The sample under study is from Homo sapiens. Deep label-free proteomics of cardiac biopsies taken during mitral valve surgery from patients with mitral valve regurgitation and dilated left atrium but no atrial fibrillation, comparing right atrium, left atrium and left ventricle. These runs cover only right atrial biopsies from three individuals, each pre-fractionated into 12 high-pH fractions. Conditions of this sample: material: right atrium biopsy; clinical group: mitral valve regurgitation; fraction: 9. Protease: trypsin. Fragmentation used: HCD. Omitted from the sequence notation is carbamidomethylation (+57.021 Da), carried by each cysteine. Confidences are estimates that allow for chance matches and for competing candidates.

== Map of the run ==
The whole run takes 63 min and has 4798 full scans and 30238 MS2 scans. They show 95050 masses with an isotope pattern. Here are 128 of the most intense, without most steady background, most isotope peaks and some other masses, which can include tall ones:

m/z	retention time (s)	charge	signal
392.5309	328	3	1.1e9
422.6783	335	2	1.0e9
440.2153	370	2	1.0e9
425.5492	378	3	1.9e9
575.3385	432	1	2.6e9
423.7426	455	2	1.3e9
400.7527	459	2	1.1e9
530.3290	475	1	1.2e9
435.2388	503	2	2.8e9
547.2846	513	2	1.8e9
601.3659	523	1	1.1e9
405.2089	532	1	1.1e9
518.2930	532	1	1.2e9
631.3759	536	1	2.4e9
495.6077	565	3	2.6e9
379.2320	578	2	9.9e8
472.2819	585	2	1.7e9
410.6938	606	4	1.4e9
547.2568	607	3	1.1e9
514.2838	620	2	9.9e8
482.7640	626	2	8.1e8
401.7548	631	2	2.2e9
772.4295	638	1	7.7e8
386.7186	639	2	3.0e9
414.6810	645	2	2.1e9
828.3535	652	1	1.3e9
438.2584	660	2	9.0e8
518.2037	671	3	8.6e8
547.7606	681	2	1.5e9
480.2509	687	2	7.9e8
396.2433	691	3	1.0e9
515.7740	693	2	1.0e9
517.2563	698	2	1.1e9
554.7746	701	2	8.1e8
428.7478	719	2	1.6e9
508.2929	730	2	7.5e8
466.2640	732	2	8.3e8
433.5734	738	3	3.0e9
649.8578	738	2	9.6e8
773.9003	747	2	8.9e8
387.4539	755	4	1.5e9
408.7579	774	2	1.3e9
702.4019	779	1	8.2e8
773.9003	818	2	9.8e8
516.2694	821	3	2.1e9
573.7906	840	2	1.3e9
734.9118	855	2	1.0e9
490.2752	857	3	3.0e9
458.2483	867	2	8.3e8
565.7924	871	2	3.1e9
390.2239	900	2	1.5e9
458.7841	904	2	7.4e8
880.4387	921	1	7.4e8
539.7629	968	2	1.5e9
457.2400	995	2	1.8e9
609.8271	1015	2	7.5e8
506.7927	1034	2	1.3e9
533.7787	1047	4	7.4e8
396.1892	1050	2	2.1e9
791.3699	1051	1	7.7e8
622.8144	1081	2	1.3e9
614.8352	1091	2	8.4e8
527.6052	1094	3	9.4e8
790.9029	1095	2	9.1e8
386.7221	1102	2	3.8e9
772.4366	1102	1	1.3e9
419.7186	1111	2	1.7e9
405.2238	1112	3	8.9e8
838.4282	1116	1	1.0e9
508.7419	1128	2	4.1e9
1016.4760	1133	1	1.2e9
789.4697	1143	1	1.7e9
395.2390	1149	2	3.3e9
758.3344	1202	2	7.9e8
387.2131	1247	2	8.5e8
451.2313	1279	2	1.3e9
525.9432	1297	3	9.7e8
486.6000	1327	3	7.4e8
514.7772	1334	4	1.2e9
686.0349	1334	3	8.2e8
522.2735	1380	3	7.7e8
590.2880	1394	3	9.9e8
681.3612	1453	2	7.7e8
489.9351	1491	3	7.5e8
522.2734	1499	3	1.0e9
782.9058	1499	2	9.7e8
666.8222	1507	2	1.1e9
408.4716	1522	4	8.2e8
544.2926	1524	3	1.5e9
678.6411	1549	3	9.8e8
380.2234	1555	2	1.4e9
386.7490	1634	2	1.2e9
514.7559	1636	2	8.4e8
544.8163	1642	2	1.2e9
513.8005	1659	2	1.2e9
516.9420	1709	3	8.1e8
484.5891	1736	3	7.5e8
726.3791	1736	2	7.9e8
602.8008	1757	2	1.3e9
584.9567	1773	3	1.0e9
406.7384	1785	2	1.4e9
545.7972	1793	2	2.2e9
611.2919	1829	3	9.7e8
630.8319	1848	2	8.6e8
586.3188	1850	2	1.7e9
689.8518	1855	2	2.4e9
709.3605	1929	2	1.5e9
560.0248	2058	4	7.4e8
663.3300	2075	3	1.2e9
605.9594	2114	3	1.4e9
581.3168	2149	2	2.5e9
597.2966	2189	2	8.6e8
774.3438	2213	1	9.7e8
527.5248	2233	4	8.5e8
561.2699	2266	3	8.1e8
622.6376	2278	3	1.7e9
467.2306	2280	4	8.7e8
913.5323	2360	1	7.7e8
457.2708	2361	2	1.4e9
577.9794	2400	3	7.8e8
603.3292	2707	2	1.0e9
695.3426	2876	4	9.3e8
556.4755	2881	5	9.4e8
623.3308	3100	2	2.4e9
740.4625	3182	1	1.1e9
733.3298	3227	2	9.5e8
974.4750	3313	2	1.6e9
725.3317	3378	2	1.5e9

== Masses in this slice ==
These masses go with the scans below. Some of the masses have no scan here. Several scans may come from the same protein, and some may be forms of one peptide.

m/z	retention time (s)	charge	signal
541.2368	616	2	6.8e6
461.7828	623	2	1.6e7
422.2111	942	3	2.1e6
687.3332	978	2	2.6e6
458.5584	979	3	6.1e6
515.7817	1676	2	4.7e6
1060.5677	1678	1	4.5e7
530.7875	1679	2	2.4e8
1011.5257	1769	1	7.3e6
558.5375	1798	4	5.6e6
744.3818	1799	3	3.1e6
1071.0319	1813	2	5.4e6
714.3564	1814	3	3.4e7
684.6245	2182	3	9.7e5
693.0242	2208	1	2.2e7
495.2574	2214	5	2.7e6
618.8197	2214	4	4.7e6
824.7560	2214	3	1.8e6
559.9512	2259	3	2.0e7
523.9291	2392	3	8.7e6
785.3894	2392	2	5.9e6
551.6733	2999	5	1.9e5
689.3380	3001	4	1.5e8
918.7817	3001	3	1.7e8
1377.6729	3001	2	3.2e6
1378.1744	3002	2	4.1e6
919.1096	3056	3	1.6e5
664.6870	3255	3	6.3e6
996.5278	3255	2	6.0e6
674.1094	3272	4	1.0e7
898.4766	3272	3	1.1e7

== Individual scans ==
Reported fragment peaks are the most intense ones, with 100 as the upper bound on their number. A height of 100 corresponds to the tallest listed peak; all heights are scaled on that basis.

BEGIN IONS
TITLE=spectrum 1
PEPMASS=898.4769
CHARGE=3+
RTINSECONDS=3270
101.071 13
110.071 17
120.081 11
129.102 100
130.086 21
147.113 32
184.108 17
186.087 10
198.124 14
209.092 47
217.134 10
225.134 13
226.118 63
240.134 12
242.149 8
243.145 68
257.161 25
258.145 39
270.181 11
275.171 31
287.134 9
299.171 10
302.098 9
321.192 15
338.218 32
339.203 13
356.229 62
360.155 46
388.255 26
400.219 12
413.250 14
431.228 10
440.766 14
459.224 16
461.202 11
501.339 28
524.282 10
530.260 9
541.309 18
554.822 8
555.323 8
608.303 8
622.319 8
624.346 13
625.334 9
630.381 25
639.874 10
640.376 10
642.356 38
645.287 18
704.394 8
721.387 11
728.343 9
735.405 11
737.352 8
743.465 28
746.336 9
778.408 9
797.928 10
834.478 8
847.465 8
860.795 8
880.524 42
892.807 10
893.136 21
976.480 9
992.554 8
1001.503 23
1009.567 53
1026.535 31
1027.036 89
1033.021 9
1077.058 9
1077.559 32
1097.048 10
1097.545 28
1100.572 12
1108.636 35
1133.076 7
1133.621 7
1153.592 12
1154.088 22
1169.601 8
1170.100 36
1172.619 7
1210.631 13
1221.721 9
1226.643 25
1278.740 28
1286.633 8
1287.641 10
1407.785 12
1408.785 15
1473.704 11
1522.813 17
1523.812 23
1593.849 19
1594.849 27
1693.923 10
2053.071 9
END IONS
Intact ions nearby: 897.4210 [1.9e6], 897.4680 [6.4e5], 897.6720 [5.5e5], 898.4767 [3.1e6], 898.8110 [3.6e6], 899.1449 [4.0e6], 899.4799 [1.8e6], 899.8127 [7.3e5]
Potential peptides:
#1 NKLGQTPFDVADEGLVEHLELLQK (99%)
From: Protein phosphatase 1 regulatory subunit 12B (PPP1R12B, O60237)
Peak labels: 129.102 (y1-18) | 243.145 (b2) | 226.118 (b2-17) | 356.229 (b3) | 1009.567 (y8) | 360.155 (internal-PFD) | 880.524 (y7) | 258.145 (y2-17) | 642.356 (b6) | 1108.636 (y9) | 147.113 (y1) | 338.218 (b3-18) | 275.171 (y2) | 1026.535 (y18^2) | 743.465 (y6) | 1278.740 (y11) | 501.339 (y4) | 1594.849 (y14 M+1) | 388.255 (y3) | 630.381 (y5) | 257.161 (y2-18) | 1523.812 (y13 M+1) | 1001.503 (b9) | 1154.088 (b21^2 M+1) | 130.086 (y1-17) | 893.136 (precursor-17^3 M+1) | 1593.849 (y14) | 645.287 (internal-PFDVAD) | 541.309 (b5) | 110.071 (imm. H) | 1522.813 (y13) | 459.224 (internal-PFDV) | 1408.785 (y12 M+1) | 440.766 (y7^2) | 198.124 (b4-18^2) | 413.250 (b4) | 624.346 (b6-18) | 101.071 (imm. Q) | 225.134 (b2-18) | 339.203 (b3-17) | 1407.785 (y12) | 400.219 (internal-LGQT) | 1100.572 (b10) | 1153.592 (b21^2) | 461.202 (internal-TPFD) | 270.181 (internal-GLV) | 120.081 (imm. F) | 524.282 (b5-17) | 640.376 (y11^2 M+1) | 1287.641 (b12 M+1) | 892.807 (precursor-17^3) | 299.171 (internal-LGQ) | 1097.048 (b20^2) | 186.087 (internal-GQ) | 639.874 (y11^2) | 625.334 (b6-17) | 1077.058 (y19^2) | 287.134 (internal-GQT) | 530.260 (internal-PFDVA) | 302.098 (internal-DEG) | 1221.721 (y10) | 728.343 (b14-17^2) | 1169.601 (y21^2) | 1286.633 (b12) | 555.323 (y9^2 M+1) | 242.149 (internal-LQ) | 704.394 (y12^2) | 554.822 (y9^2)

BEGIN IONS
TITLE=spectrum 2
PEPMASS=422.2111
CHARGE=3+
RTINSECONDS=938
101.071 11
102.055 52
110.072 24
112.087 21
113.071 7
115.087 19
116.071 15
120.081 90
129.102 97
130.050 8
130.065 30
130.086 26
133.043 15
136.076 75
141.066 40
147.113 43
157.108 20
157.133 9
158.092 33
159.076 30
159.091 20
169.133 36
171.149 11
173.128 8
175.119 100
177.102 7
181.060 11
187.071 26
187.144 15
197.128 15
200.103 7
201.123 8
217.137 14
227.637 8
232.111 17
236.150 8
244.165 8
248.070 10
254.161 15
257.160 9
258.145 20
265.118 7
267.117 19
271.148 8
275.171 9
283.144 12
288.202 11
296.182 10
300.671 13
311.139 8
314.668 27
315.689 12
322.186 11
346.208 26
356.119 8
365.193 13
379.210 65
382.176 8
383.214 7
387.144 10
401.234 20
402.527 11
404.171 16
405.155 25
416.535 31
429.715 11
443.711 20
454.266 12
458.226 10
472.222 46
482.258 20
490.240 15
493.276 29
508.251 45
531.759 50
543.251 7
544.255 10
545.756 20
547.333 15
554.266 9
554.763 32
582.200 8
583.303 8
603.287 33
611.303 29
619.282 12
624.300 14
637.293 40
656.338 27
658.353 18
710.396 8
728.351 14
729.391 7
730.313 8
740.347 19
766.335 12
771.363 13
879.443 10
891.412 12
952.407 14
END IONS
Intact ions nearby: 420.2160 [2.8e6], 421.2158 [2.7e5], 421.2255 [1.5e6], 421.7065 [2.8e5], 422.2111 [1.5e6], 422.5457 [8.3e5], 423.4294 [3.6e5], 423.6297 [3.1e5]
Potential peptides:
#1 RRWEEEGFR (99%)
From: UDP-N-acetylhexosamine pyrophosphorylase-like protein 1 (UAP1L1, Q3KQV9)
Peak labels: 175.119 (y1) | 120.081 (imm. F) | 379.210 (y3) | 102.055 (imm. E) | 472.222 (b7^2) | 508.251 (y4) | 637.293 (y5) | 158.092 (y1-17) | 554.763 (y8^2) | 416.535 (precursor-17^3) | 611.303 (b4-17) | 314.668 (b4^2) | 112.087 (imm. R-17) | 443.711 (b6^2) | 159.091 (imm. W) | 482.258 (b3-17) | 545.756 (b8^2) | 157.108 (b2^2) | 740.347 (b5-17) | 490.240 (y4-18) | 952.407 (y7) | 766.335 (y6) | 619.282 (y5-18) | 322.186 (y2) | 296.182 (b2-17)

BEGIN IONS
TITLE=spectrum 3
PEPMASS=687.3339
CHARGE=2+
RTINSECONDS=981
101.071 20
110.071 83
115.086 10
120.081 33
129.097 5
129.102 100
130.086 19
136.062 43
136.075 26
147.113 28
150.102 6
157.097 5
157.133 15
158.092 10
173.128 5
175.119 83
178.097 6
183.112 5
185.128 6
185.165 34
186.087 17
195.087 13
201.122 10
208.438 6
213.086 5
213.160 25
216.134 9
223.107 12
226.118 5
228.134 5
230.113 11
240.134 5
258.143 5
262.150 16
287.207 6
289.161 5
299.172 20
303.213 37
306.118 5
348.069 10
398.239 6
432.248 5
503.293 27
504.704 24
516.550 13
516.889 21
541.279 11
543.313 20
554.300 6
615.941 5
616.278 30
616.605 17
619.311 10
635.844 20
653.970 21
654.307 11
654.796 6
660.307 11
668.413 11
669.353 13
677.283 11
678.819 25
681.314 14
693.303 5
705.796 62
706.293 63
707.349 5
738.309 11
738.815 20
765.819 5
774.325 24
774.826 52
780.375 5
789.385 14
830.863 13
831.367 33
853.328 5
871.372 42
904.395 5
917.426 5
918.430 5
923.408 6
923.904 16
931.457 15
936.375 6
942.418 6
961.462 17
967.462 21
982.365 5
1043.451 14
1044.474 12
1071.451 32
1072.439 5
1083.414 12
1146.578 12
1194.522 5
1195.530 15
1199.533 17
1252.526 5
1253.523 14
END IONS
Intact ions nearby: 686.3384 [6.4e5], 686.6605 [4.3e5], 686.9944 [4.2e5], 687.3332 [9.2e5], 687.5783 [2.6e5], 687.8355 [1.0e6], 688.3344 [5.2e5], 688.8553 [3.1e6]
Potential peptides:
#1 SYRYWDAEKR (99%)
From: Aspartate aminotransferase, cytoplasmic (GOT1, P17174)
Peak labels: 175.119 (y1) | 871.372 (b6) | 303.213 (y2) | 1071.451 (b8) | 503.293 (y4) | 136.075 (imm. Y) | 678.819 (precursor-17^2) | 967.462 (y7) | 1043.451 (a8) | 223.107 (a2) | 158.092 (y1-17)

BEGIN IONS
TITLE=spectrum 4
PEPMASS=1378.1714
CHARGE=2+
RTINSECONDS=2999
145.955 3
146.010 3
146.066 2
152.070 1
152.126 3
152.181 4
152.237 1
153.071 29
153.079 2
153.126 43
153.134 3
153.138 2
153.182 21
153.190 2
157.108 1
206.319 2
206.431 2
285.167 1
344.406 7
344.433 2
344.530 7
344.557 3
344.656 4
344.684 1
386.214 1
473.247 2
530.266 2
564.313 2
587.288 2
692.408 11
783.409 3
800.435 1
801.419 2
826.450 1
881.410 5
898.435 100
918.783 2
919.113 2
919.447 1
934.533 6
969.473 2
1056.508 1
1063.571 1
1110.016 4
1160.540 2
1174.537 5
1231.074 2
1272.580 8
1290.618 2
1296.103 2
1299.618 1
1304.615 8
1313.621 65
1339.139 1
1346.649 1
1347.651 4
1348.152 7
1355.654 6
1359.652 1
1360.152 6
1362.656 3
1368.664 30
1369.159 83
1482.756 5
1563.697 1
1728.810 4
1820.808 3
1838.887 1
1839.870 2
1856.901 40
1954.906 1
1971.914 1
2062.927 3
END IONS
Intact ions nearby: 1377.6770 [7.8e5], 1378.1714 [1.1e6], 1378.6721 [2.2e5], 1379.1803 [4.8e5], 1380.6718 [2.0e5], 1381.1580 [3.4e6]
Potential peptides:
#1 RQTSGGPVDASSEYQQELERELFK picked at isotope +1 (99%)
From: ATP synthase peripheral stalk subunit F6, mitochondrial (ATP5PF, P18859)
Peak labels: 898.435 (b9) | 1369.159 (precursor-17^2) | 1856.901 (y15) | 1368.664 (precursor-18^2) | 692.408 (y5) | 1304.615 (b23^2) | 1272.580 (b13) | 934.533 (y7) | 1482.756 (y11) | 881.410 (b9-17) | 1174.537 (b21^2) | 1110.016 (b20^2) | 2062.927 (b19) | 1820.808 (b17) | 783.409 (b8) | 1290.618 (y23-18^2) | 1231.074 (b22^2) | 969.473 (b10) | 587.288 (b6) | 473.247 (b4) | 1839.870 (y15-17) | 530.266 (b5) | 1296.103 (b23-17^2) | 1563.697 (b15) | 285.167 (b2) | 1299.618 (y23^2) | 386.214 (b3) | 1056.508 (b11) | 1971.914 (y16) | 1063.571 (y8) | 1954.906 (y16-17) | 1838.887 (y15-18)

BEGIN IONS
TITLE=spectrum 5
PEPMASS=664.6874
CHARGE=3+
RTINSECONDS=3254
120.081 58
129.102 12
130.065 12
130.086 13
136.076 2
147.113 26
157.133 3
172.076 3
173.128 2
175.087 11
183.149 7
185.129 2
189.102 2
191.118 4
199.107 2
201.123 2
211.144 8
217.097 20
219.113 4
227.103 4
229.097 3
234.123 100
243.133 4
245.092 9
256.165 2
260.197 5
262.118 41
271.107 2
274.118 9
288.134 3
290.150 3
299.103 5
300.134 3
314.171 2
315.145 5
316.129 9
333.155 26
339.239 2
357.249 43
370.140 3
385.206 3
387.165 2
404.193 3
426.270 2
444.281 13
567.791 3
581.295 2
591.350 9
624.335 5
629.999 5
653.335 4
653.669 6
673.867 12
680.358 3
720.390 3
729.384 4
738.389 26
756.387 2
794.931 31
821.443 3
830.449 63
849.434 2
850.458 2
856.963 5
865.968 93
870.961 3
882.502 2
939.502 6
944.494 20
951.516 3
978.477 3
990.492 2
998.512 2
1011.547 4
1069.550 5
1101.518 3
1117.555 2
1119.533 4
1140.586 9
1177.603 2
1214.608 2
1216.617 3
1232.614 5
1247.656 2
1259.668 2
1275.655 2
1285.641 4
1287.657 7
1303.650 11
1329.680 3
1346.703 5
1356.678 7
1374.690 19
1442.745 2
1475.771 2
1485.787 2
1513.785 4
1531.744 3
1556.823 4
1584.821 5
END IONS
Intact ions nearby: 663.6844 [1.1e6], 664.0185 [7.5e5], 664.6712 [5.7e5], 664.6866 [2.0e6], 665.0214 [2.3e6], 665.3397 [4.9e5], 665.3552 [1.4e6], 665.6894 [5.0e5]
Potential peptides:
#1 NFAALEVLREEEFSPLK (99%)
From: UDP-N-acetylhexosamine pyrophosphorylase-like protein 1 (UAP1L1, Q3KQV9)
Peak labels: 234.123 (a2) | 865.968 (y15^2) | 830.449 (y14^2) | 120.081 (imm. F) | 357.249 (y3) | 262.118 (b2) | 794.931 (y13^2) | 147.113 (y1) | 738.389 (y12^2) | 333.155 (b3) | 444.281 (y4) | 130.086 (y1-17) | 673.867 (y11^2) | 129.102 (y1-18) | 591.350 (y5) | 245.092 (b2-17) | 316.129 (b3-17) | 211.144 (internal-PL) | 183.149 (internal-PL-28) | 939.502 (y16^2) | 856.963 (y15-18^2) | 624.335 (y10^2) | 260.197 (y2) | 315.145 (b3-18) | 191.118 (internal-FA-28) | 243.133 (internal-LE) | 219.113 (internal-FA) | 729.384 (y12-18^2) | 720.390 (y6) | 290.150 (internal-FAA) | 404.193 (b4) | 567.791 (y9^2) | 821.443 (y14-18^2) | 1531.744 (b13-17) | 157.133 (internal-AL-28) | 978.477 (y8) | 385.206 (internal-AALE) | 387.165 (b4-17) | 256.165 (internal-AAL) | 1475.771 (y12) | 339.239 (y3-18) | 185.129 (internal-AL) | 1117.555 (y9-17) | 426.270 (y4-18) | 849.434 (y7) | 1247.656 (y10) | 314.171 (internal-ALE)

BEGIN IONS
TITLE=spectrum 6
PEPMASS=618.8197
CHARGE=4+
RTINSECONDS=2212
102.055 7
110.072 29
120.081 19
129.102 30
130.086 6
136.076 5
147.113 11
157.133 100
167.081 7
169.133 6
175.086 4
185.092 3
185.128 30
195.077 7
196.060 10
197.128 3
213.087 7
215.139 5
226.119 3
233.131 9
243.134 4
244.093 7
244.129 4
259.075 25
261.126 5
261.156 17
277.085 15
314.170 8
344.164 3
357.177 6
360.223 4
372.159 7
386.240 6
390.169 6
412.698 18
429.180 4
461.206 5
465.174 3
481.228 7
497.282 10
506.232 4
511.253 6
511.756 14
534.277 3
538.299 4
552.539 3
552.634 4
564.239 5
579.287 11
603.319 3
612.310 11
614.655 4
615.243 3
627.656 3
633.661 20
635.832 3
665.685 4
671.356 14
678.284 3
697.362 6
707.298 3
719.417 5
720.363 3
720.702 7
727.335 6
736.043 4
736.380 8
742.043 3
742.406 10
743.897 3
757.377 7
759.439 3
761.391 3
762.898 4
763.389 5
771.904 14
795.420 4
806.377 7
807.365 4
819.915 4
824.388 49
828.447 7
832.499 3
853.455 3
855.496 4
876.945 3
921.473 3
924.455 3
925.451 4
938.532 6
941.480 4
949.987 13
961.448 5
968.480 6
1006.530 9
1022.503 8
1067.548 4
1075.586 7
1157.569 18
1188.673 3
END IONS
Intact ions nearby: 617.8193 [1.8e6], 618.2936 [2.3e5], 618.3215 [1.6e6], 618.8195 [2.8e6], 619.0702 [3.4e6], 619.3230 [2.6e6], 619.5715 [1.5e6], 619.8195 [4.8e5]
Potential peptides:
#1 AIEM[Oxidation]LGGELGSKIPVHPN[Deamidated]DHVNK (99%)
From: Fumarate hydratase, mitochondrial (FH, P07954)
Peak labels: 157.133 (a2) | 824.388 (y7) | 129.102 (y1-18) | 185.128 (b2) | 110.072 (imm. H) | 259.075 (internal-EM[Oxidation]-18) | 633.661 (y18^3) | 1157.569 (y10) | 412.698 (y7^2) | 261.156 (y2) | 277.085 (internal-EM[Oxidation]) | 671.356 (y19^3) | 771.904 (y14^2) | 949.987 (y18^2) | 147.113 (y1) | 579.287 (y10^2) | 612.310 (y5) | 497.282 (y4) | 1006.530 (y19^2) | 233.131 (internal-M[Oxidation]L-28) | 314.170 (b3) | 102.055 (imm. E) | 213.087 (internal-PN[Deamidated]) | 828.447 (y15^2) | 481.228 (y8^2) | 244.093 (internal-GGE) | 372.159 (internal-IEM[Oxidation]-18) | 806.377 (y7-18) | 720.702 (y20^3 M+1) | 357.177 (internal-LGGE) | 169.133 (internal-PV-28) | 386.240 (internal-LGSK) | 390.169 (internal-IEM[Oxidation]) | 130.086 (y1-17) | 727.335 (y6) | 261.126 (internal-M[Oxidation]L) | 763.389 (y21^3) | 215.139 (internal-IE-28) | 461.206 (b4) | 564.239 (internal-PN[Deamidated]DHV) | 961.448 (y8) | 552.634 (y15^3) | 941.480 (y18-17^2) | 614.655 (y17^3) | 762.898 (y14-18^2) | 243.134 (internal-IE) | 360.223 (y3) | 244.129 (y2-17) | 807.365 (y7-17) | 720.363 (y20^3) | 678.284 (internal-PN[Deamidated]DHVN) | 921.473 (y17^2) | 635.832 (y11^2) | 465.174 (internal-HPN[Deamidated]D) | 197.128 (internal-PV) | 185.092 (internal-PN[Deamidated]-28)

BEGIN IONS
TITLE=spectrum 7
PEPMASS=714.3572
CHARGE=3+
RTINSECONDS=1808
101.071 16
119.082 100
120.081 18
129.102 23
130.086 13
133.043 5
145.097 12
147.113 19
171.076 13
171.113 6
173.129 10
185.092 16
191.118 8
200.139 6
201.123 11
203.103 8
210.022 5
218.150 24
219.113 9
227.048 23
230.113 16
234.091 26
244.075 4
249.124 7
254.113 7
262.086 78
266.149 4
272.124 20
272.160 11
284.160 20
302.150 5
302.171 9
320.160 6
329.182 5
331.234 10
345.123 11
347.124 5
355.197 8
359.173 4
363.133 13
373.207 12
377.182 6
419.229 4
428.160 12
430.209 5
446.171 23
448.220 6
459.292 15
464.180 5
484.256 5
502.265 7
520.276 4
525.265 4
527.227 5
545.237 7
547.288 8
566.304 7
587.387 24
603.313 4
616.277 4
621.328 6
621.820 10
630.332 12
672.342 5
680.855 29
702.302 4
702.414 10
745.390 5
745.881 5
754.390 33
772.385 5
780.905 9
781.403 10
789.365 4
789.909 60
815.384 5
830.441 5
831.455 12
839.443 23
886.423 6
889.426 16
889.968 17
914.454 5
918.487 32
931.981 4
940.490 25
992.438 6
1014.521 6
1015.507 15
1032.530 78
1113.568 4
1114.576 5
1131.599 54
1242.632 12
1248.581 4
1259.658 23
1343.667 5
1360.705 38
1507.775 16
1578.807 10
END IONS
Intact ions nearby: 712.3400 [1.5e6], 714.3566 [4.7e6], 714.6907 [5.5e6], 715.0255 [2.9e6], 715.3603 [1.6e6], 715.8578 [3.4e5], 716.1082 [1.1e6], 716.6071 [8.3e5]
Potential peptides:
#1 TCTTVAFTQVNSEDKGALAK (99%)
From: Large ribosomal subunit protein eL8 (RPL7A, P62424)
Peak labels: 1032.530 (y10) | 262.086 (b2) | 789.909 (y15^2) | 1131.599 (y11) | 1360.705 (y13) | 754.390 (y14^2) | 918.487 (y9) | 680.855 (y13^2) | 234.091 (a2) | 940.490 (y18^2) | 218.150 (y2) | 587.387 (y6) | 129.102 (y1-18) | 1259.658 (y12) | 839.443 (y16^2) | 446.171 (b4-18) | 284.160 (internal-TTV-18) | 147.113 (y1) | 120.081 (imm. F) | 889.968 (y17^2) | 230.113 (internal-TQ) | 1507.775 (y14) | 101.071 (imm. Q) | 185.092 (internal-TT-18) | 459.292 (y5) | 1015.507 (y10-17) | 130.086 (y1-17) | 363.133 (b3) | 831.455 (y8) | 373.207 (internal-TTVA) | 630.332 (y12^2) | 1242.632 (y12-17) | 201.123 (y2-17) | 345.123 (b3-18) | 272.160 (internal-TVA) | 1578.807 (y15) | 702.414 (y7) | 781.403 (y15-17^2) | 331.234 (y3) | 621.820 (y12-17^2) | 302.171 (internal-TTV) | 780.905 (y15-18^2) | 219.113 (internal-AF) | 203.103 (internal-TT) | 191.118 (internal-AF-28) | 566.304 (y11^2) | 545.237 (b5-18) | 249.124 (internal-FT) | 377.182 (internal-FTQ) | 200.139 (y2-18) | 171.113 (internal-VA) | 1014.521 (y10-18) | 621.328 (y12-18^2) | 320.160 (internal-AFT) | 448.220 (internal-AFTQ) | 745.390 (y14-18^2) | 672.342 (y13-17^2) | 329.182 (internal-TQV) | 1114.576 (y11-17) | 302.150 (internal-AFT-18) | 830.441 (y16-18^2) | 133.043 (imm. C(cam)) | 745.881 (y14-17^2) | 1343.667 (y13-17) | 464.180 (b4) | 359.173 (internal-FTQ-18) | 419.229 (internal-TVAF) | 931.981 (y18-17^2) | 616.277 (b6-18) | 244.075 (b2-18)

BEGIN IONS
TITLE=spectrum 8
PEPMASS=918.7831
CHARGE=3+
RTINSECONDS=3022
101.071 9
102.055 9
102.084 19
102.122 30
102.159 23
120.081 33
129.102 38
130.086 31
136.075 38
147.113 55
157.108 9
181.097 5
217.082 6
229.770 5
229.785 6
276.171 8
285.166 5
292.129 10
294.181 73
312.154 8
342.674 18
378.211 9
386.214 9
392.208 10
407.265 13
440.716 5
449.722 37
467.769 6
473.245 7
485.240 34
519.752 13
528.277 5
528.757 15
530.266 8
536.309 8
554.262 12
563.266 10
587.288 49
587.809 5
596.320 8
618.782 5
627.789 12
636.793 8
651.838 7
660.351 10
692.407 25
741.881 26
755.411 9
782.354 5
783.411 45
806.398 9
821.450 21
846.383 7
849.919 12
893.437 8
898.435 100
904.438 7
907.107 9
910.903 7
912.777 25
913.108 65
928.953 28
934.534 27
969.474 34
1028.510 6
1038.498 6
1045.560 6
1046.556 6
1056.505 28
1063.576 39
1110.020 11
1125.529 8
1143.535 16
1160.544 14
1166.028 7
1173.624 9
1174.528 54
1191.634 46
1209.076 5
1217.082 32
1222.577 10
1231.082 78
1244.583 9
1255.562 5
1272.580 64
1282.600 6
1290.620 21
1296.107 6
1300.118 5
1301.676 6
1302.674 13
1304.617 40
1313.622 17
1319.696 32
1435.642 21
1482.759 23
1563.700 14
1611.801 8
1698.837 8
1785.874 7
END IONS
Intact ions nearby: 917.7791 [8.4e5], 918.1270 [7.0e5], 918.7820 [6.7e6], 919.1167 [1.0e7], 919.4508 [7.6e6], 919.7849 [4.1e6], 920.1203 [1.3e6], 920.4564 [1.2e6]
Potential peptides:
#1 RQTSGGPVDASSEYQQELERELFK (99%)
From: ATP synthase peripheral stalk subunit F6, mitochondrial (ATP5PF, P18859)
Peak labels: 898.435 (b9) | 1231.082 (b22^2) | 294.181 (y2) | 913.108 (precursor-17^3) | 1272.580 (b13) | 147.113 (y1) | 1174.528 (b21^2) | 587.288 (b6) | 1191.634 (y9) | 783.411 (b8) | 1304.617 (b23^2) | 1063.576 (y8) | 136.075 (imm. Y) | 129.102 (y1-18) | 449.722 (b9^2) | 969.474 (b10) | 485.240 (b10^2) | 120.081 (imm. F) | 1319.696 (y10) | 130.086 (y1-17) | 928.953 (y15^2) | 1056.505 (b11) | 934.534 (y7) | 741.881 (y11^2) | 692.407 (y5) | 912.777 (precursor-18^3) | 1482.759 (y11) | 1435.642 (b14) | 821.450 (y6) | 1290.620 (y23-18^2) | 342.674 (b7^2) | 1143.535 (b12) | 528.757 (b11^2) | 1563.700 (b15) | 1302.674 (y10-17) | 519.752 (b11-18^2) | 407.265 (y3) | 849.919 (y13^2) | 627.789 (b13-18^2) | 1110.020 (b20^2) | 660.351 (y10^2) | 1222.577 (b22-17^2) | 292.129 (internal-YQ) | 563.266 (b12-18^2) | 392.208 (b8^2) | 1173.624 (y9-18) | 1244.583 (a13) | 102.055 (imm. E) | 101.071 (imm. Q) | 386.214 (b3) | 806.398 (y12^2) | 755.411 (a8) | 636.793 (b13^2) | 536.309 (y4) | 530.266 (b5) | 1698.837 (y13) | 596.320 (y9^2) | 276.171 (y2-18) | 1611.801 (y12) | 893.437 (y14^2) | 312.154 (internal-PVD) | 1125.529 (b12-18) | 1166.028 (b21-17^2) | 910.903 (b17^2) | 473.245 (b4) | 846.383 (b16^2) | 1785.874 (y14) | 651.838 (y10-17^2) | 1296.107 (b23-17^2) | 1301.676 (y10-18) | 1046.556 (y8-17) | 1045.560 (y8-18) | 1028.510 (a11) | 1038.498 (b11-18) | 467.769 (y7^2) | 217.082 (internal-SE) | 440.716 (b9-18^2) | 587.809 (y9-17^2) | 1255.562 (b13-17) | 528.277 (internal-ELER) | 285.166 (b2) | 782.354 (b15^2)

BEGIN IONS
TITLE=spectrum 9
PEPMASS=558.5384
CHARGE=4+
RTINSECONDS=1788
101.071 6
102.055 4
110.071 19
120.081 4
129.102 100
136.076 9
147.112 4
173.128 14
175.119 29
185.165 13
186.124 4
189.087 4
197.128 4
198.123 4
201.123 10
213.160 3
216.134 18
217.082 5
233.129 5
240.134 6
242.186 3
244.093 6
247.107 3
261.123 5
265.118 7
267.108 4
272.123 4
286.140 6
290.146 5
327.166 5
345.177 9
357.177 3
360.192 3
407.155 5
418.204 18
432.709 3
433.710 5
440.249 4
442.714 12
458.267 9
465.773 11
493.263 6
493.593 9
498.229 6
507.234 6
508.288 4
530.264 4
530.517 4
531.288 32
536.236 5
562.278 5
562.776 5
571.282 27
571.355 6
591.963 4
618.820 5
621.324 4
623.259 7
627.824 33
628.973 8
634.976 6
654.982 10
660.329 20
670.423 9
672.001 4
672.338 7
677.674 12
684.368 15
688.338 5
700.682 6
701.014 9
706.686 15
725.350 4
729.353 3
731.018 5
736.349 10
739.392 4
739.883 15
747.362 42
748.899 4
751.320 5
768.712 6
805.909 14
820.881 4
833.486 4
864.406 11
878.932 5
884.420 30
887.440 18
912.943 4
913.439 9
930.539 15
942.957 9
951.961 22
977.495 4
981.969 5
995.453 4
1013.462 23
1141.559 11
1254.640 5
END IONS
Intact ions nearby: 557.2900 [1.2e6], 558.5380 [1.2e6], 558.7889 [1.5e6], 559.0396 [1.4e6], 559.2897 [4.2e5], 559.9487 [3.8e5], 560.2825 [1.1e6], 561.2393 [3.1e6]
Potential peptides:
#1 LSKEYDQLLKEHSELQDR (99%)
From: B-cell receptor-associated protein 29 (BCAP29, Q9UHQ4)
Peak labels: 747.362 (y6) | 627.824 (y10^2) | 531.288 (y4) | 884.420 (y7) | 175.119 (y1) | 571.282 (y9^2) | 1013.462 (y8) | 951.961 (y15^2) | 660.329 (y5) | 110.071 (imm. H) | 418.204 (y3) | 216.134 (internal-SK) | 887.440 (y14^2) | 684.368 (y11^2) | 739.883 (y12-17^2) | 706.686 (y17^3) | 173.128 (a2) | 805.909 (y13^2) | 442.714 (y7^2) | 677.674 (y16^3) | 864.406 (b7) | 1141.559 (y9) | 736.349 (b6) | 201.123 (b2) | 942.957 (y15-18^2) | 136.076 (imm. Y) | 345.177 (internal-SKE) | 507.234 (y8^2) | 244.093 (internal-DQ) | 101.071 (imm. Q) | 498.229 (y8-18^2) | 634.976 (y15^3) | 536.236 (internal-KEYD) | 618.820 (y10-18^2) | 562.776 (y9-18^2 M+1) | 562.278 (y9-18^2) | 327.166 (internal-SKE-18) | 217.082 (internal-SE) | 433.710 (y7-18^2) | 407.155 (internal-YDQ) | 878.932 (y14-17^2) | 290.146 (y2) | 1254.640 (y10) | 977.495 (b8) | 530.264 (y17^4) | 189.087 (internal-SE-28) | 739.392 (y12-18^2) | 198.123 (internal-SK-18) | 530.517 (y17^4 M+1) | 591.963 (y14^3) | 508.288 (internal-LKEH) | 102.055 (imm. E) | 267.108 (internal-EH) | 440.249 (b4-18) | 995.453 (y8-18) | 621.324 (b5) | 729.353 (y6-18) | 242.186 (internal-LK) | 432.709 (b7^2) | 357.177 (internal-DQL)

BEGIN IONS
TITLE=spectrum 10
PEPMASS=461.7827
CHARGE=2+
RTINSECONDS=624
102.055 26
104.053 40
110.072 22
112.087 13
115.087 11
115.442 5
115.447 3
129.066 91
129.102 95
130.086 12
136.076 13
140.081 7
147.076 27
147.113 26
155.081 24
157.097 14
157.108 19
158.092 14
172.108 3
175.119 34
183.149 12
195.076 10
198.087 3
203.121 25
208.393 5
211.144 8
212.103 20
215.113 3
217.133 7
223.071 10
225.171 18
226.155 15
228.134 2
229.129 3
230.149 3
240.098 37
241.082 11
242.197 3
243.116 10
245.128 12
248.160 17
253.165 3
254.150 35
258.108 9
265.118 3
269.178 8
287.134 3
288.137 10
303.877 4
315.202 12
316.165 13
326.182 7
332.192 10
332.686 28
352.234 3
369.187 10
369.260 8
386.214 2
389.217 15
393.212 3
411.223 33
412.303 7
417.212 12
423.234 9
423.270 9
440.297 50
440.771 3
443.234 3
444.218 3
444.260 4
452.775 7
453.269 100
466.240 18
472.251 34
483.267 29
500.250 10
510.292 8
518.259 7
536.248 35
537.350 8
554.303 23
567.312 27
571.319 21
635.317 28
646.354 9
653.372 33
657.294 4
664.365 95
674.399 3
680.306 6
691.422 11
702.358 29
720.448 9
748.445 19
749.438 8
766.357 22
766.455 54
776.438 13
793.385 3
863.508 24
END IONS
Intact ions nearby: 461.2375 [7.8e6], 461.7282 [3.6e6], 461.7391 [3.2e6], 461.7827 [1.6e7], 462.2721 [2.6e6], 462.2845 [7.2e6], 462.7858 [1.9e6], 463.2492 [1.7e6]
Potential peptides:
#1 RIVAPPGGR (99%)
From: Dihydropyrimidinase-related protein 2 (DPYSL2, Q16555) (or a close relative)
Peak labels: 453.269 (precursor-17^2) | 766.455 (y8) | 440.297 (b4) | 175.119 (y1) | 653.372 (y7) | 483.267 (y5) | 554.303 (y6) | 212.103 (internal-PGG) | 157.108 (y1-18) | 748.445 (b8) | 466.240 (y5-17) | 158.092 (y1-17) | 112.087 (imm. R-17) | 691.422 (b7) | 369.187 (y4-17) | 423.270 (b4-17) | 720.448 (a8) | 269.178 (b5^2) | 369.260 (b3) | 537.350 (b5) | 412.303 (a4) | 452.775 (precursor-18^2) | 253.165 (b2-17) | 242.197 (a2) | 215.113 (y2-17) | 674.399 (b7-17) | 352.234 (b3-17) | 386.214 (y4)

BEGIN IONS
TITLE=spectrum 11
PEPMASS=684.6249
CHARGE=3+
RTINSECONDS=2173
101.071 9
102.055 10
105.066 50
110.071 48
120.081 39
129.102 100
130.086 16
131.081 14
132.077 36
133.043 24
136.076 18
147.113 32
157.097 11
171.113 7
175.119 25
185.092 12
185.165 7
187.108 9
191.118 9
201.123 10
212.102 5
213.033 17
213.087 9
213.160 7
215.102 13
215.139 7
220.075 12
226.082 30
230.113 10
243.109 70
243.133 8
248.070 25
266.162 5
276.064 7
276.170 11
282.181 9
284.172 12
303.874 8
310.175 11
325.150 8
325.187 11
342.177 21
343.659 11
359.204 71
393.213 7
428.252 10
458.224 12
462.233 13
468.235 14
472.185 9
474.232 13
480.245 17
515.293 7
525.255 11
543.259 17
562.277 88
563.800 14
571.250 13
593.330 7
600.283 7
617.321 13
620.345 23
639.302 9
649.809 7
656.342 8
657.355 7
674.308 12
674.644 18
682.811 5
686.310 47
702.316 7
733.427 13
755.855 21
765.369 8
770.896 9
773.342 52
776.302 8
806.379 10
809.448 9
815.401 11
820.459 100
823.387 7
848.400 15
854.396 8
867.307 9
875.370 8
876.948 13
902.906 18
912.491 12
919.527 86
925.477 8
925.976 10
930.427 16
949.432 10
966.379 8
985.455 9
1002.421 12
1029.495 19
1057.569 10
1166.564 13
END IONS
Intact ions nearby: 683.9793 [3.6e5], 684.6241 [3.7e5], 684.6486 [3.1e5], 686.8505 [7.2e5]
Potential peptides:
#1 SCCDYSLHVDISEW[Oxidation]HK (40%)
From: Dihydropyrimidinase-related protein 2 (DPYSL2, Q16555), if the peptide is right
Peak labels: 129.102 (y1-18) | 110.071 (imm. H) | 147.113 (y1) | 248.070 (b2) | 133.043 (imm. C(cam)) | 1029.495 (y8) | 902.906 (y14^2) | 136.076 (imm. Y) | 930.427 (y7) | 130.086 (y1-17) | 468.235 (y3-18) | 1166.564 (y9) | 284.172 (y2) | 220.075 (a2) | 815.401 (y6) | 102.055 (imm. E) | 765.369 (y12^2) | 702.316 (y5) | 266.162 (y2-18)

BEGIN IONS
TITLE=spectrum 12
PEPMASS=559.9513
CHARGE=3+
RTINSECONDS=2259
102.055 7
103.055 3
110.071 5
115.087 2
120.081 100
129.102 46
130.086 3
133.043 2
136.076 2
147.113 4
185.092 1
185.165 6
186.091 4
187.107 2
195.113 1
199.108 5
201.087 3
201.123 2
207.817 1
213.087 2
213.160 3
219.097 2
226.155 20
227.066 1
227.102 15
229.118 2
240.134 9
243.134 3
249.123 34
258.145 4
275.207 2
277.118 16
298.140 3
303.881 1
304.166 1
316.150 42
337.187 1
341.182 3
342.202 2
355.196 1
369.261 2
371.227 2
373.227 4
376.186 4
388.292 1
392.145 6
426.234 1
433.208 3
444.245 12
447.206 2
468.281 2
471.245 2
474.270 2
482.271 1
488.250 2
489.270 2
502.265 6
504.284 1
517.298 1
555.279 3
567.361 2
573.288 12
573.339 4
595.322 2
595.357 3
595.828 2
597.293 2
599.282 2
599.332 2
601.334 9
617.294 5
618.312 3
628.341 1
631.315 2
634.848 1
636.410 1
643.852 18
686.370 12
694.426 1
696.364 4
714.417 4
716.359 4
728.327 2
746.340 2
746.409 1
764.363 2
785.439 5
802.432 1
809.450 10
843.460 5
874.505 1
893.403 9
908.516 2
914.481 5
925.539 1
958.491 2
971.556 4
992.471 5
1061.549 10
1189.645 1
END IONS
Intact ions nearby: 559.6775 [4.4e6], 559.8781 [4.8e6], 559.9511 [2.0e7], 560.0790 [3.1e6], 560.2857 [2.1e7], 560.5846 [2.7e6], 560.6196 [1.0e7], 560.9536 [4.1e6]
Potential peptides:
#1 FEDPKFEVIEKPQ[Deamidated]A (95%)
From: ATP synthase peripheral stalk subunit F6, mitochondrial (ATP5PF, P18859)
Peak labels: 120.081 (imm. F) | 316.150 (y3) | 249.123 (a2) | 226.155 (internal-PK) | 643.852 (y11^2) | 277.118 (b2) | 227.102 (internal-PQ[Deamidated]) | 573.288 (y5) | 686.370 (y6) | 444.245 (y4) | 1061.549 (y9) | 601.334 (internal-PKFEV) | 240.134 (internal-EK-18) | 893.403 (b7) | 102.055 (imm. E) | 502.265 (internal-PKFE) | 392.145 (b3) | 185.165 (internal-VI-28) | 785.439 (y7) | 992.471 (b8) | 914.481 (y8) | 617.294 (b5) | 199.108 (internal-PQ[Deamidated]-28) | 714.417 (internal-PKFEVI) | 258.145 (internal-EK) | 376.186 (internal-FEV) | 555.279 (y5-18) | 341.182 (internal-DPK) | 201.087 (y2-18) | 213.160 (internal-VI) | 298.140 (y3-18) | 243.134 (internal-IE) | 595.828 (y10^2 M+1) | 342.202 (internal-EVI) | 371.227 (internal-IEK) | 201.123 (internal-EV-28) | 488.250 (internal-DPKF) | 468.281 (internal-IEKP) | 599.282 (b5-18) | 471.245 (internal-EVIE) | 213.087 (internal-DP) | 489.270 (internal-FEVI) | 219.097 (y2) | 595.322 (y10^2) | 764.363 (b6) | 447.206 (b7^2) | 229.118 (internal-EV) | 634.848 (y11-18^2) | 504.284 (internal-KFEV) | 337.187 (internal-EKP-18) | 355.196 (internal-EKP) | 185.092 (internal-DP-28) | 426.234 (y4-18) | 1189.645 (y10)

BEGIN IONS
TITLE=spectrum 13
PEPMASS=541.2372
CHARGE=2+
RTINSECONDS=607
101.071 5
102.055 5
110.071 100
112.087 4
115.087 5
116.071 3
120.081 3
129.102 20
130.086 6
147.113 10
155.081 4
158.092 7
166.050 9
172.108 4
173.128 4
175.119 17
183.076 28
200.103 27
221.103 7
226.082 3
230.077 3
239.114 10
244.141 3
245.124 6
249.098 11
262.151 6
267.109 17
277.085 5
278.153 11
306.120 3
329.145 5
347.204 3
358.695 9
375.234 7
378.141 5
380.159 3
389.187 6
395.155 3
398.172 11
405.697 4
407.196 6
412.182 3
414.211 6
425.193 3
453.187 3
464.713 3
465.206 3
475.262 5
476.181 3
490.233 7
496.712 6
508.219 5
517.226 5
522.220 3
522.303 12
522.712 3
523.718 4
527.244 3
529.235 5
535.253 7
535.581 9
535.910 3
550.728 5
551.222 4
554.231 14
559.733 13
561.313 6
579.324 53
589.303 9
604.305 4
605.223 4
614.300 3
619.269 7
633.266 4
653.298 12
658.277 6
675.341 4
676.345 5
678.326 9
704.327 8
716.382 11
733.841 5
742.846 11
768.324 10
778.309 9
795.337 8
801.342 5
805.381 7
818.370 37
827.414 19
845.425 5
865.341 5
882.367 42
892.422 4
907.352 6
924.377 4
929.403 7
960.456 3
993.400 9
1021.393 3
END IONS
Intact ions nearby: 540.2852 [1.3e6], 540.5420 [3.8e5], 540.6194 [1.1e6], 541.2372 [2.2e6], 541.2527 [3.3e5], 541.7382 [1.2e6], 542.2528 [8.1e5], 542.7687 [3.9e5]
Potential peptides:
#1 AQNDVM[Oxidation]EMK (99%)
From: B-cell receptor-associated protein 29 (BCAP29, Q9UHQ4)
Peak labels: 882.367 (y7) | 818.370 (y7-64) | 183.076 (b2-17) | 200.103 (b2) | 129.102 (y1-18) | 554.231 (y4) | 653.298 (y5) | 278.153 (y2) | 768.324 (y6) | 147.113 (y1) | 993.400 (y8-17) | 589.303 (y5-64) | 704.327 (y6-64) | 490.233 (y4-64) | 407.196 (y3) | 496.712 (y8-18^2) | 130.086 (y1-17) | 389.187 (y3-18) | 329.145 (internal-NDV) | 865.341 (y7-17) | 101.071 (imm. Q) | 102.055 (imm. E) | 172.108 (a2) | 476.181 (internal-NDVM[Oxidation])

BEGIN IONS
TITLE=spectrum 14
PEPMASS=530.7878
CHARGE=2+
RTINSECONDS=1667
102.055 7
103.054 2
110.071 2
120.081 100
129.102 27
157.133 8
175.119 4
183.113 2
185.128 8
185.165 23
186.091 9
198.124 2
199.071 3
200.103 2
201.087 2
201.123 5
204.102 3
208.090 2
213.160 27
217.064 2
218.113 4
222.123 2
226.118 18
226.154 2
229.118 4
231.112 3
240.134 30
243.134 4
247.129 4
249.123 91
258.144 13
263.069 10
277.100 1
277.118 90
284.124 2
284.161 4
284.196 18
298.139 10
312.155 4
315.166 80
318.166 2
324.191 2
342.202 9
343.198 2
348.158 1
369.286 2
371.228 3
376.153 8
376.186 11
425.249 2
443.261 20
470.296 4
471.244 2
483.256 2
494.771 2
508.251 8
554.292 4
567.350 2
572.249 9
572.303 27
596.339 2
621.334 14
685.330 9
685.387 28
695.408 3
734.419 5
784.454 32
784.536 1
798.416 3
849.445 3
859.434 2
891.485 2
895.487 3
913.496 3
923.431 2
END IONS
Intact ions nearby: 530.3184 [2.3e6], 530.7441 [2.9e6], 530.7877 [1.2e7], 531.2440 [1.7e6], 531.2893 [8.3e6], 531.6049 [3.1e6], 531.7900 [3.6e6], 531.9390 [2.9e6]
Potential peptides:
#1 FEVIEKPQA (99%)
From: ATP synthase peripheral stalk subunit F6, mitochondrial (ATP5PF, P18859)
Peak labels: 120.081 (imm. F) | 249.123 (a2) | 277.118 (b2) | 315.166 (y3) | 784.454 (y7) | 240.134 (internal-EK-18) | 685.387 (y6) | 213.160 (internal-VI) | 572.303 (y5) | 185.165 (internal-VI-28) | 443.261 (y4) | 226.118 (internal-PQ) | 258.144 (internal-EK) | 376.186 (b3) | 298.139 (y3-17) | 342.202 (internal-EVI) | 102.055 (imm. E) | 201.123 (internal-EV-28) | 470.296 (internal-VIEK) | 243.134 (internal-IE) | 554.292 (y5-18) | 218.113 (y2) | 229.118 (internal-EV) | 371.228 (internal-IEK) | 913.496 (y8) | 895.487 (y8-18) | 425.249 (y4-18) | 201.087 (y2-17) | 483.256 (internal-EKPQ) | 226.154 (internal-KP) | 343.198 (y6^2) | 471.244 (internal-EVIE) | 200.103 (y2-18) | 324.191 (internal-EVI-18) | 198.124 (internal-PQ-28)

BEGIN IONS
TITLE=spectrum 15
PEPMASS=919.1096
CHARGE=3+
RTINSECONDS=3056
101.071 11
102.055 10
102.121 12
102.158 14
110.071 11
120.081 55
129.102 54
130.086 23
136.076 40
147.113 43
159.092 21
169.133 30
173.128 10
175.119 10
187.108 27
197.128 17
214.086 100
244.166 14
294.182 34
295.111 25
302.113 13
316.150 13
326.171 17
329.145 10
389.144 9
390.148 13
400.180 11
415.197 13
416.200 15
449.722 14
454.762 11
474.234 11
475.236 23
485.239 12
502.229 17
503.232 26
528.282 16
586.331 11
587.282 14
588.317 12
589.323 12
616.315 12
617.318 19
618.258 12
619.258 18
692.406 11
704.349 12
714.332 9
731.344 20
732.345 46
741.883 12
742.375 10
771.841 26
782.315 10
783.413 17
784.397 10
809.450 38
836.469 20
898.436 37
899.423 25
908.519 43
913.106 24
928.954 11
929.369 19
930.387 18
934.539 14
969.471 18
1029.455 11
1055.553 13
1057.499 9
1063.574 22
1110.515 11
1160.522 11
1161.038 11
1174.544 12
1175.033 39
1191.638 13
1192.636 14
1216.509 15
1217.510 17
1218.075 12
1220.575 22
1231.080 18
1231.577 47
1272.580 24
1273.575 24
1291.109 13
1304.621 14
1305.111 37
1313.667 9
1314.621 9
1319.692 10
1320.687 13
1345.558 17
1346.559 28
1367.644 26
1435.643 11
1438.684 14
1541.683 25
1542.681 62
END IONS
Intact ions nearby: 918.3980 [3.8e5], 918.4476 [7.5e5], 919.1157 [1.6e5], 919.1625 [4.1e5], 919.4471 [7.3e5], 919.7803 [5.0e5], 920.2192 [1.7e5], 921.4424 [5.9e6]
Against scan 8, the neutral mass is about 0.98 Da heavier. Shared peaks include that scan's b13, b14, y1, y2, y5, y7, y8 and y9. Shifted by that mass, divided by the ion's charge: that scan's b20^2 to 1110.515, b21^2 to 1175.033, b22^2 to 1231.577, b23^2 to 1305.111, y10 to 1320.687.
Potential peptides:
#1 RQTSGGPVDASSEYQ[Deamidated]QELERELFK (65%)
#2 RQTSGGPVDASSEYQQ[Deamidated]ELERELFK (20%)
#3 RQTSGGPVDASSEYQQELERELFK picked at isotope +1 (15%)
From: ATP synthase peripheral stalk subunit F6, mitochondrial (ATP5PF, P18859)
Peak labels, assuming the first: 120.081 (imm. F) | 129.102 (y1-18) | 1231.577 (b22^2) | 147.113 (y1) | 136.076 (imm. Y) | 1175.033 (b21^2) | 1305.111 (b23^2) | 898.436 (b9) | 294.182 (y2) | 913.106 (precursor-18^3) | 1273.575 (b13 M+1) | 1272.580 (b13) | 130.086 (y1-17) | 1063.574 (y8) | 969.471 (b10) | 783.413 (b8) | 449.722 (b9^2) | 934.539 (y7) | 587.282 (b6) | 1192.636 (y9 M+1) | 415.197 (internal-ERE) | 1291.109 (y23-18^2) | 1320.687 (y10) | 1191.638 (y9) | 485.239 (b10^2) | 101.071 (imm. Q) | 1110.515 (b20^2) | 1435.643 (b14) | 692.406 (y5) | 742.375 (y11^2) | 102.055 (imm. E)

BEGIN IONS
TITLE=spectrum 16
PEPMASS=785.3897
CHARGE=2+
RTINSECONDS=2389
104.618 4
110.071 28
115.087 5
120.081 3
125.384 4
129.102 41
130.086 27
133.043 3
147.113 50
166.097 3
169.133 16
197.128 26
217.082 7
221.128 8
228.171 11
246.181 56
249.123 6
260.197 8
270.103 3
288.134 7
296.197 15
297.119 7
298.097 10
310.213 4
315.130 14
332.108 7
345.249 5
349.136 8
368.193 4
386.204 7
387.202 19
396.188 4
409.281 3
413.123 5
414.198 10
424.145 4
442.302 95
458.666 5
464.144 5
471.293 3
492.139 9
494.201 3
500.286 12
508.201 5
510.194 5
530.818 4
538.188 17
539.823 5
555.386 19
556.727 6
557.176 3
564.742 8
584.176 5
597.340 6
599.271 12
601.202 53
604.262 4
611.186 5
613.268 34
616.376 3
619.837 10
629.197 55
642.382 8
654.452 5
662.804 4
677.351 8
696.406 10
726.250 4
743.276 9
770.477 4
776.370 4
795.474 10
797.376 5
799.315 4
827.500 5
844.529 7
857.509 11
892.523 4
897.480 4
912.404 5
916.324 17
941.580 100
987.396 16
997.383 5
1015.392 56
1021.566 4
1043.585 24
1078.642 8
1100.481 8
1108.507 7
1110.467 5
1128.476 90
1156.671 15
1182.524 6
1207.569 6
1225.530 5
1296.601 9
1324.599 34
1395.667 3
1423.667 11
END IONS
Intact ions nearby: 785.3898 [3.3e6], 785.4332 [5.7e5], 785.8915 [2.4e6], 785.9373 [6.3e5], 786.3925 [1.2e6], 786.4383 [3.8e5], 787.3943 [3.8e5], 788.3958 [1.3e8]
Potential peptides:
#1 TDDCHPW[Trp->Kynurenin]VLPVVK (90%)
From: Aspartate aminotransferase, cytoplasmic (GOT1, P17174)
Peak labels: 941.580 (y8) | 442.302 (y4) | 1128.476 (b9) | 246.181 (y2) | 1015.392 (b8) | 629.197 (b5) | 601.202 (a5) | 147.113 (y1) | 129.102 (y1-18) | 613.268 (b10^2) | 1324.599 (b11) | 110.071 (imm. H) | 130.086 (y1-17) | 197.128 (internal-PV) | 387.202 (internal-PW[Trp->Kynurenin]V) | 555.386 (y5) | 916.324 (b7) | 987.396 (a8) | 169.133 (internal-PV-28) | 296.197 (internal-PVV) | 500.286 (internal-PW[Trp->Kynurenin]VL) | 1423.667 (b12) | 228.171 (y2-18) | 298.097 (internal-CH) | 696.406 (internal-PW[Trp->Kynurenin]VLPV) | 619.837 (y10^2) | 1296.601 (a11) | 492.139 (b4) | 1100.481 (a9) | 677.351 (y11^2) | 564.742 (b9^2) | 1078.642 (y9) | 332.108 (b3) | 844.529 (y7) | 288.134 (internal-PW[Trp->Kynurenin]) | 217.082 (b2) | 597.340 (internal-PW[Trp->Kynurenin]VLP) | 508.201 (b8^2) | 1110.467 (b9-18) | 345.249 (y3) | 654.452 (y6) | 1225.530 (b10) | 827.500 (y7-17) | 997.383 (b8-18) | 611.186 (b5-18) | 539.823 (y9^2) | 464.144 (a4) | 413.123 (internal-DCH) | 458.666 (b7^2) | 662.804 (b11^2) | 604.262 (b10-18^2) | 726.250 (b6) | 310.213 (internal-VLP) | 409.281 (internal-VLPV) | 1395.667 (a12) | 471.293 (y8^2) | 133.043 (imm. C(cam)) | 270.103 (internal-CH-28)

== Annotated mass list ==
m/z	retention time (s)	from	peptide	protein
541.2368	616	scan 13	AQNDVM[Oxidation]EMK	BCAP29
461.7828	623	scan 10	RIVAPPGGR	DPYSL2 (or a close relative)
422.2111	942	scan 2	RRWEEEGFR	UAP1L1
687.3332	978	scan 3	SYRYWDAEKR	GOT1
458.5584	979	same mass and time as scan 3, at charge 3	SYRYWDAEKR	GOT1
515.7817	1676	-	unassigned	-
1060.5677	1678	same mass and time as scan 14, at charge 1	FEVIEKPQA	ATP5PF
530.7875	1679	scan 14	FEVIEKPQA	ATP5PF
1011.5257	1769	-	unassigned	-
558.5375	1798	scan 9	LSKEYDQLLKEHSELQDR	BCAP29
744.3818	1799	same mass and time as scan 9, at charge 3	LSKEYDQLLKEHSELQDR	BCAP29
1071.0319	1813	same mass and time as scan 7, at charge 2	TCTTVAFTQVNSEDKGALAK	RPL7A
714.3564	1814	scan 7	TCTTVAFTQVNSEDKGALAK	RPL7A
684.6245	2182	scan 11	SCCDYSLHVDISEW[Oxidation]HK (only a guess)	DPYSL2, if the peptide is right
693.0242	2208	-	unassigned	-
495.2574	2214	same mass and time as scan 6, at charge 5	AIEM[Oxidation]LGGELGSKIPVHPN[Deamidated]DHVNK	FH
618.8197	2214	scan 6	AIEM[Oxidation]LGGELGSKIPVHPN[Deamidated]DHVNK	FH
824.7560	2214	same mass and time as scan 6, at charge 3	AIEM[Oxidation]LGGELGSKIPVHPN[Deamidated]DHVNK	FH
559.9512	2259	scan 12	FEDPKFEVIEKPQ[Deamidated]A	ATP5PF
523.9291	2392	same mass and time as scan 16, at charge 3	TDDCHPW[Trp->Kynurenin]VLPVVK	GOT1
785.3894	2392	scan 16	TDDCHPW[Trp->Kynurenin]VLPVVK	GOT1
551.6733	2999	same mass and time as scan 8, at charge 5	RQTSGGPVDASSEYQQELERELFK	ATP5PF
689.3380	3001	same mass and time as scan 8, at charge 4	RQTSGGPVDASSEYQQELERELFK	ATP5PF
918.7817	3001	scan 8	RQTSGGPVDASSEYQQELERELFK	ATP5PF
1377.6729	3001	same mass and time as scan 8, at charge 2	RQTSGGPVDASSEYQQELERELFK	ATP5PF
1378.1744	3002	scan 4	RQTSGGPVDASSEYQQELERELFK picked at isotope +1	ATP5PF
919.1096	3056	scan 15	RQTSGGPVDASSEYQ[Deamidated]QELERELFK (modification uncertain)	ATP5PF
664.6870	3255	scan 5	NFAALEVLREEEFSPLK	UAP1L1
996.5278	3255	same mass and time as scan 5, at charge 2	NFAALEVLREEEFSPLK	UAP1L1
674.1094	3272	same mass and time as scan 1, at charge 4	NKLGQTPFDVADEGLVEHLELLQK	PPP1R12B
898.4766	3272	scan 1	NKLGQTPFDVADEGLVEHLELLQK	PPP1R12B

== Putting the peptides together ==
- Scans 2 and 5: 2 peptides of UDP-N-acetylhexosamine pyrophosphorylase-like protein 1 (UAP1L1, Q3KQV9). These scans cover residues 91-99 and 394-410 of its 507 residues.
- Scans 3 and 16: 2 peptides of Aspartate aminotransferase, cytoplasmic (GOT1, P17174). These scans cover residues 43-55 and 158-167 of its 413 residues.
- Scans 4, 8, 12, 14 and 15: 3 peptides of ATP synthase peripheral stalk subunit F6, mitochondrial (ATP5PF, P18859). These scans cover residues 54-77 and 95-108 of its 108 residues.
- Scans 9 and 13: 2 peptides of B-cell receptor-associated protein 29 (BCAP29, Q9UHQ4). These scans cover residues 201-209 and 215-232 of its 241 residues.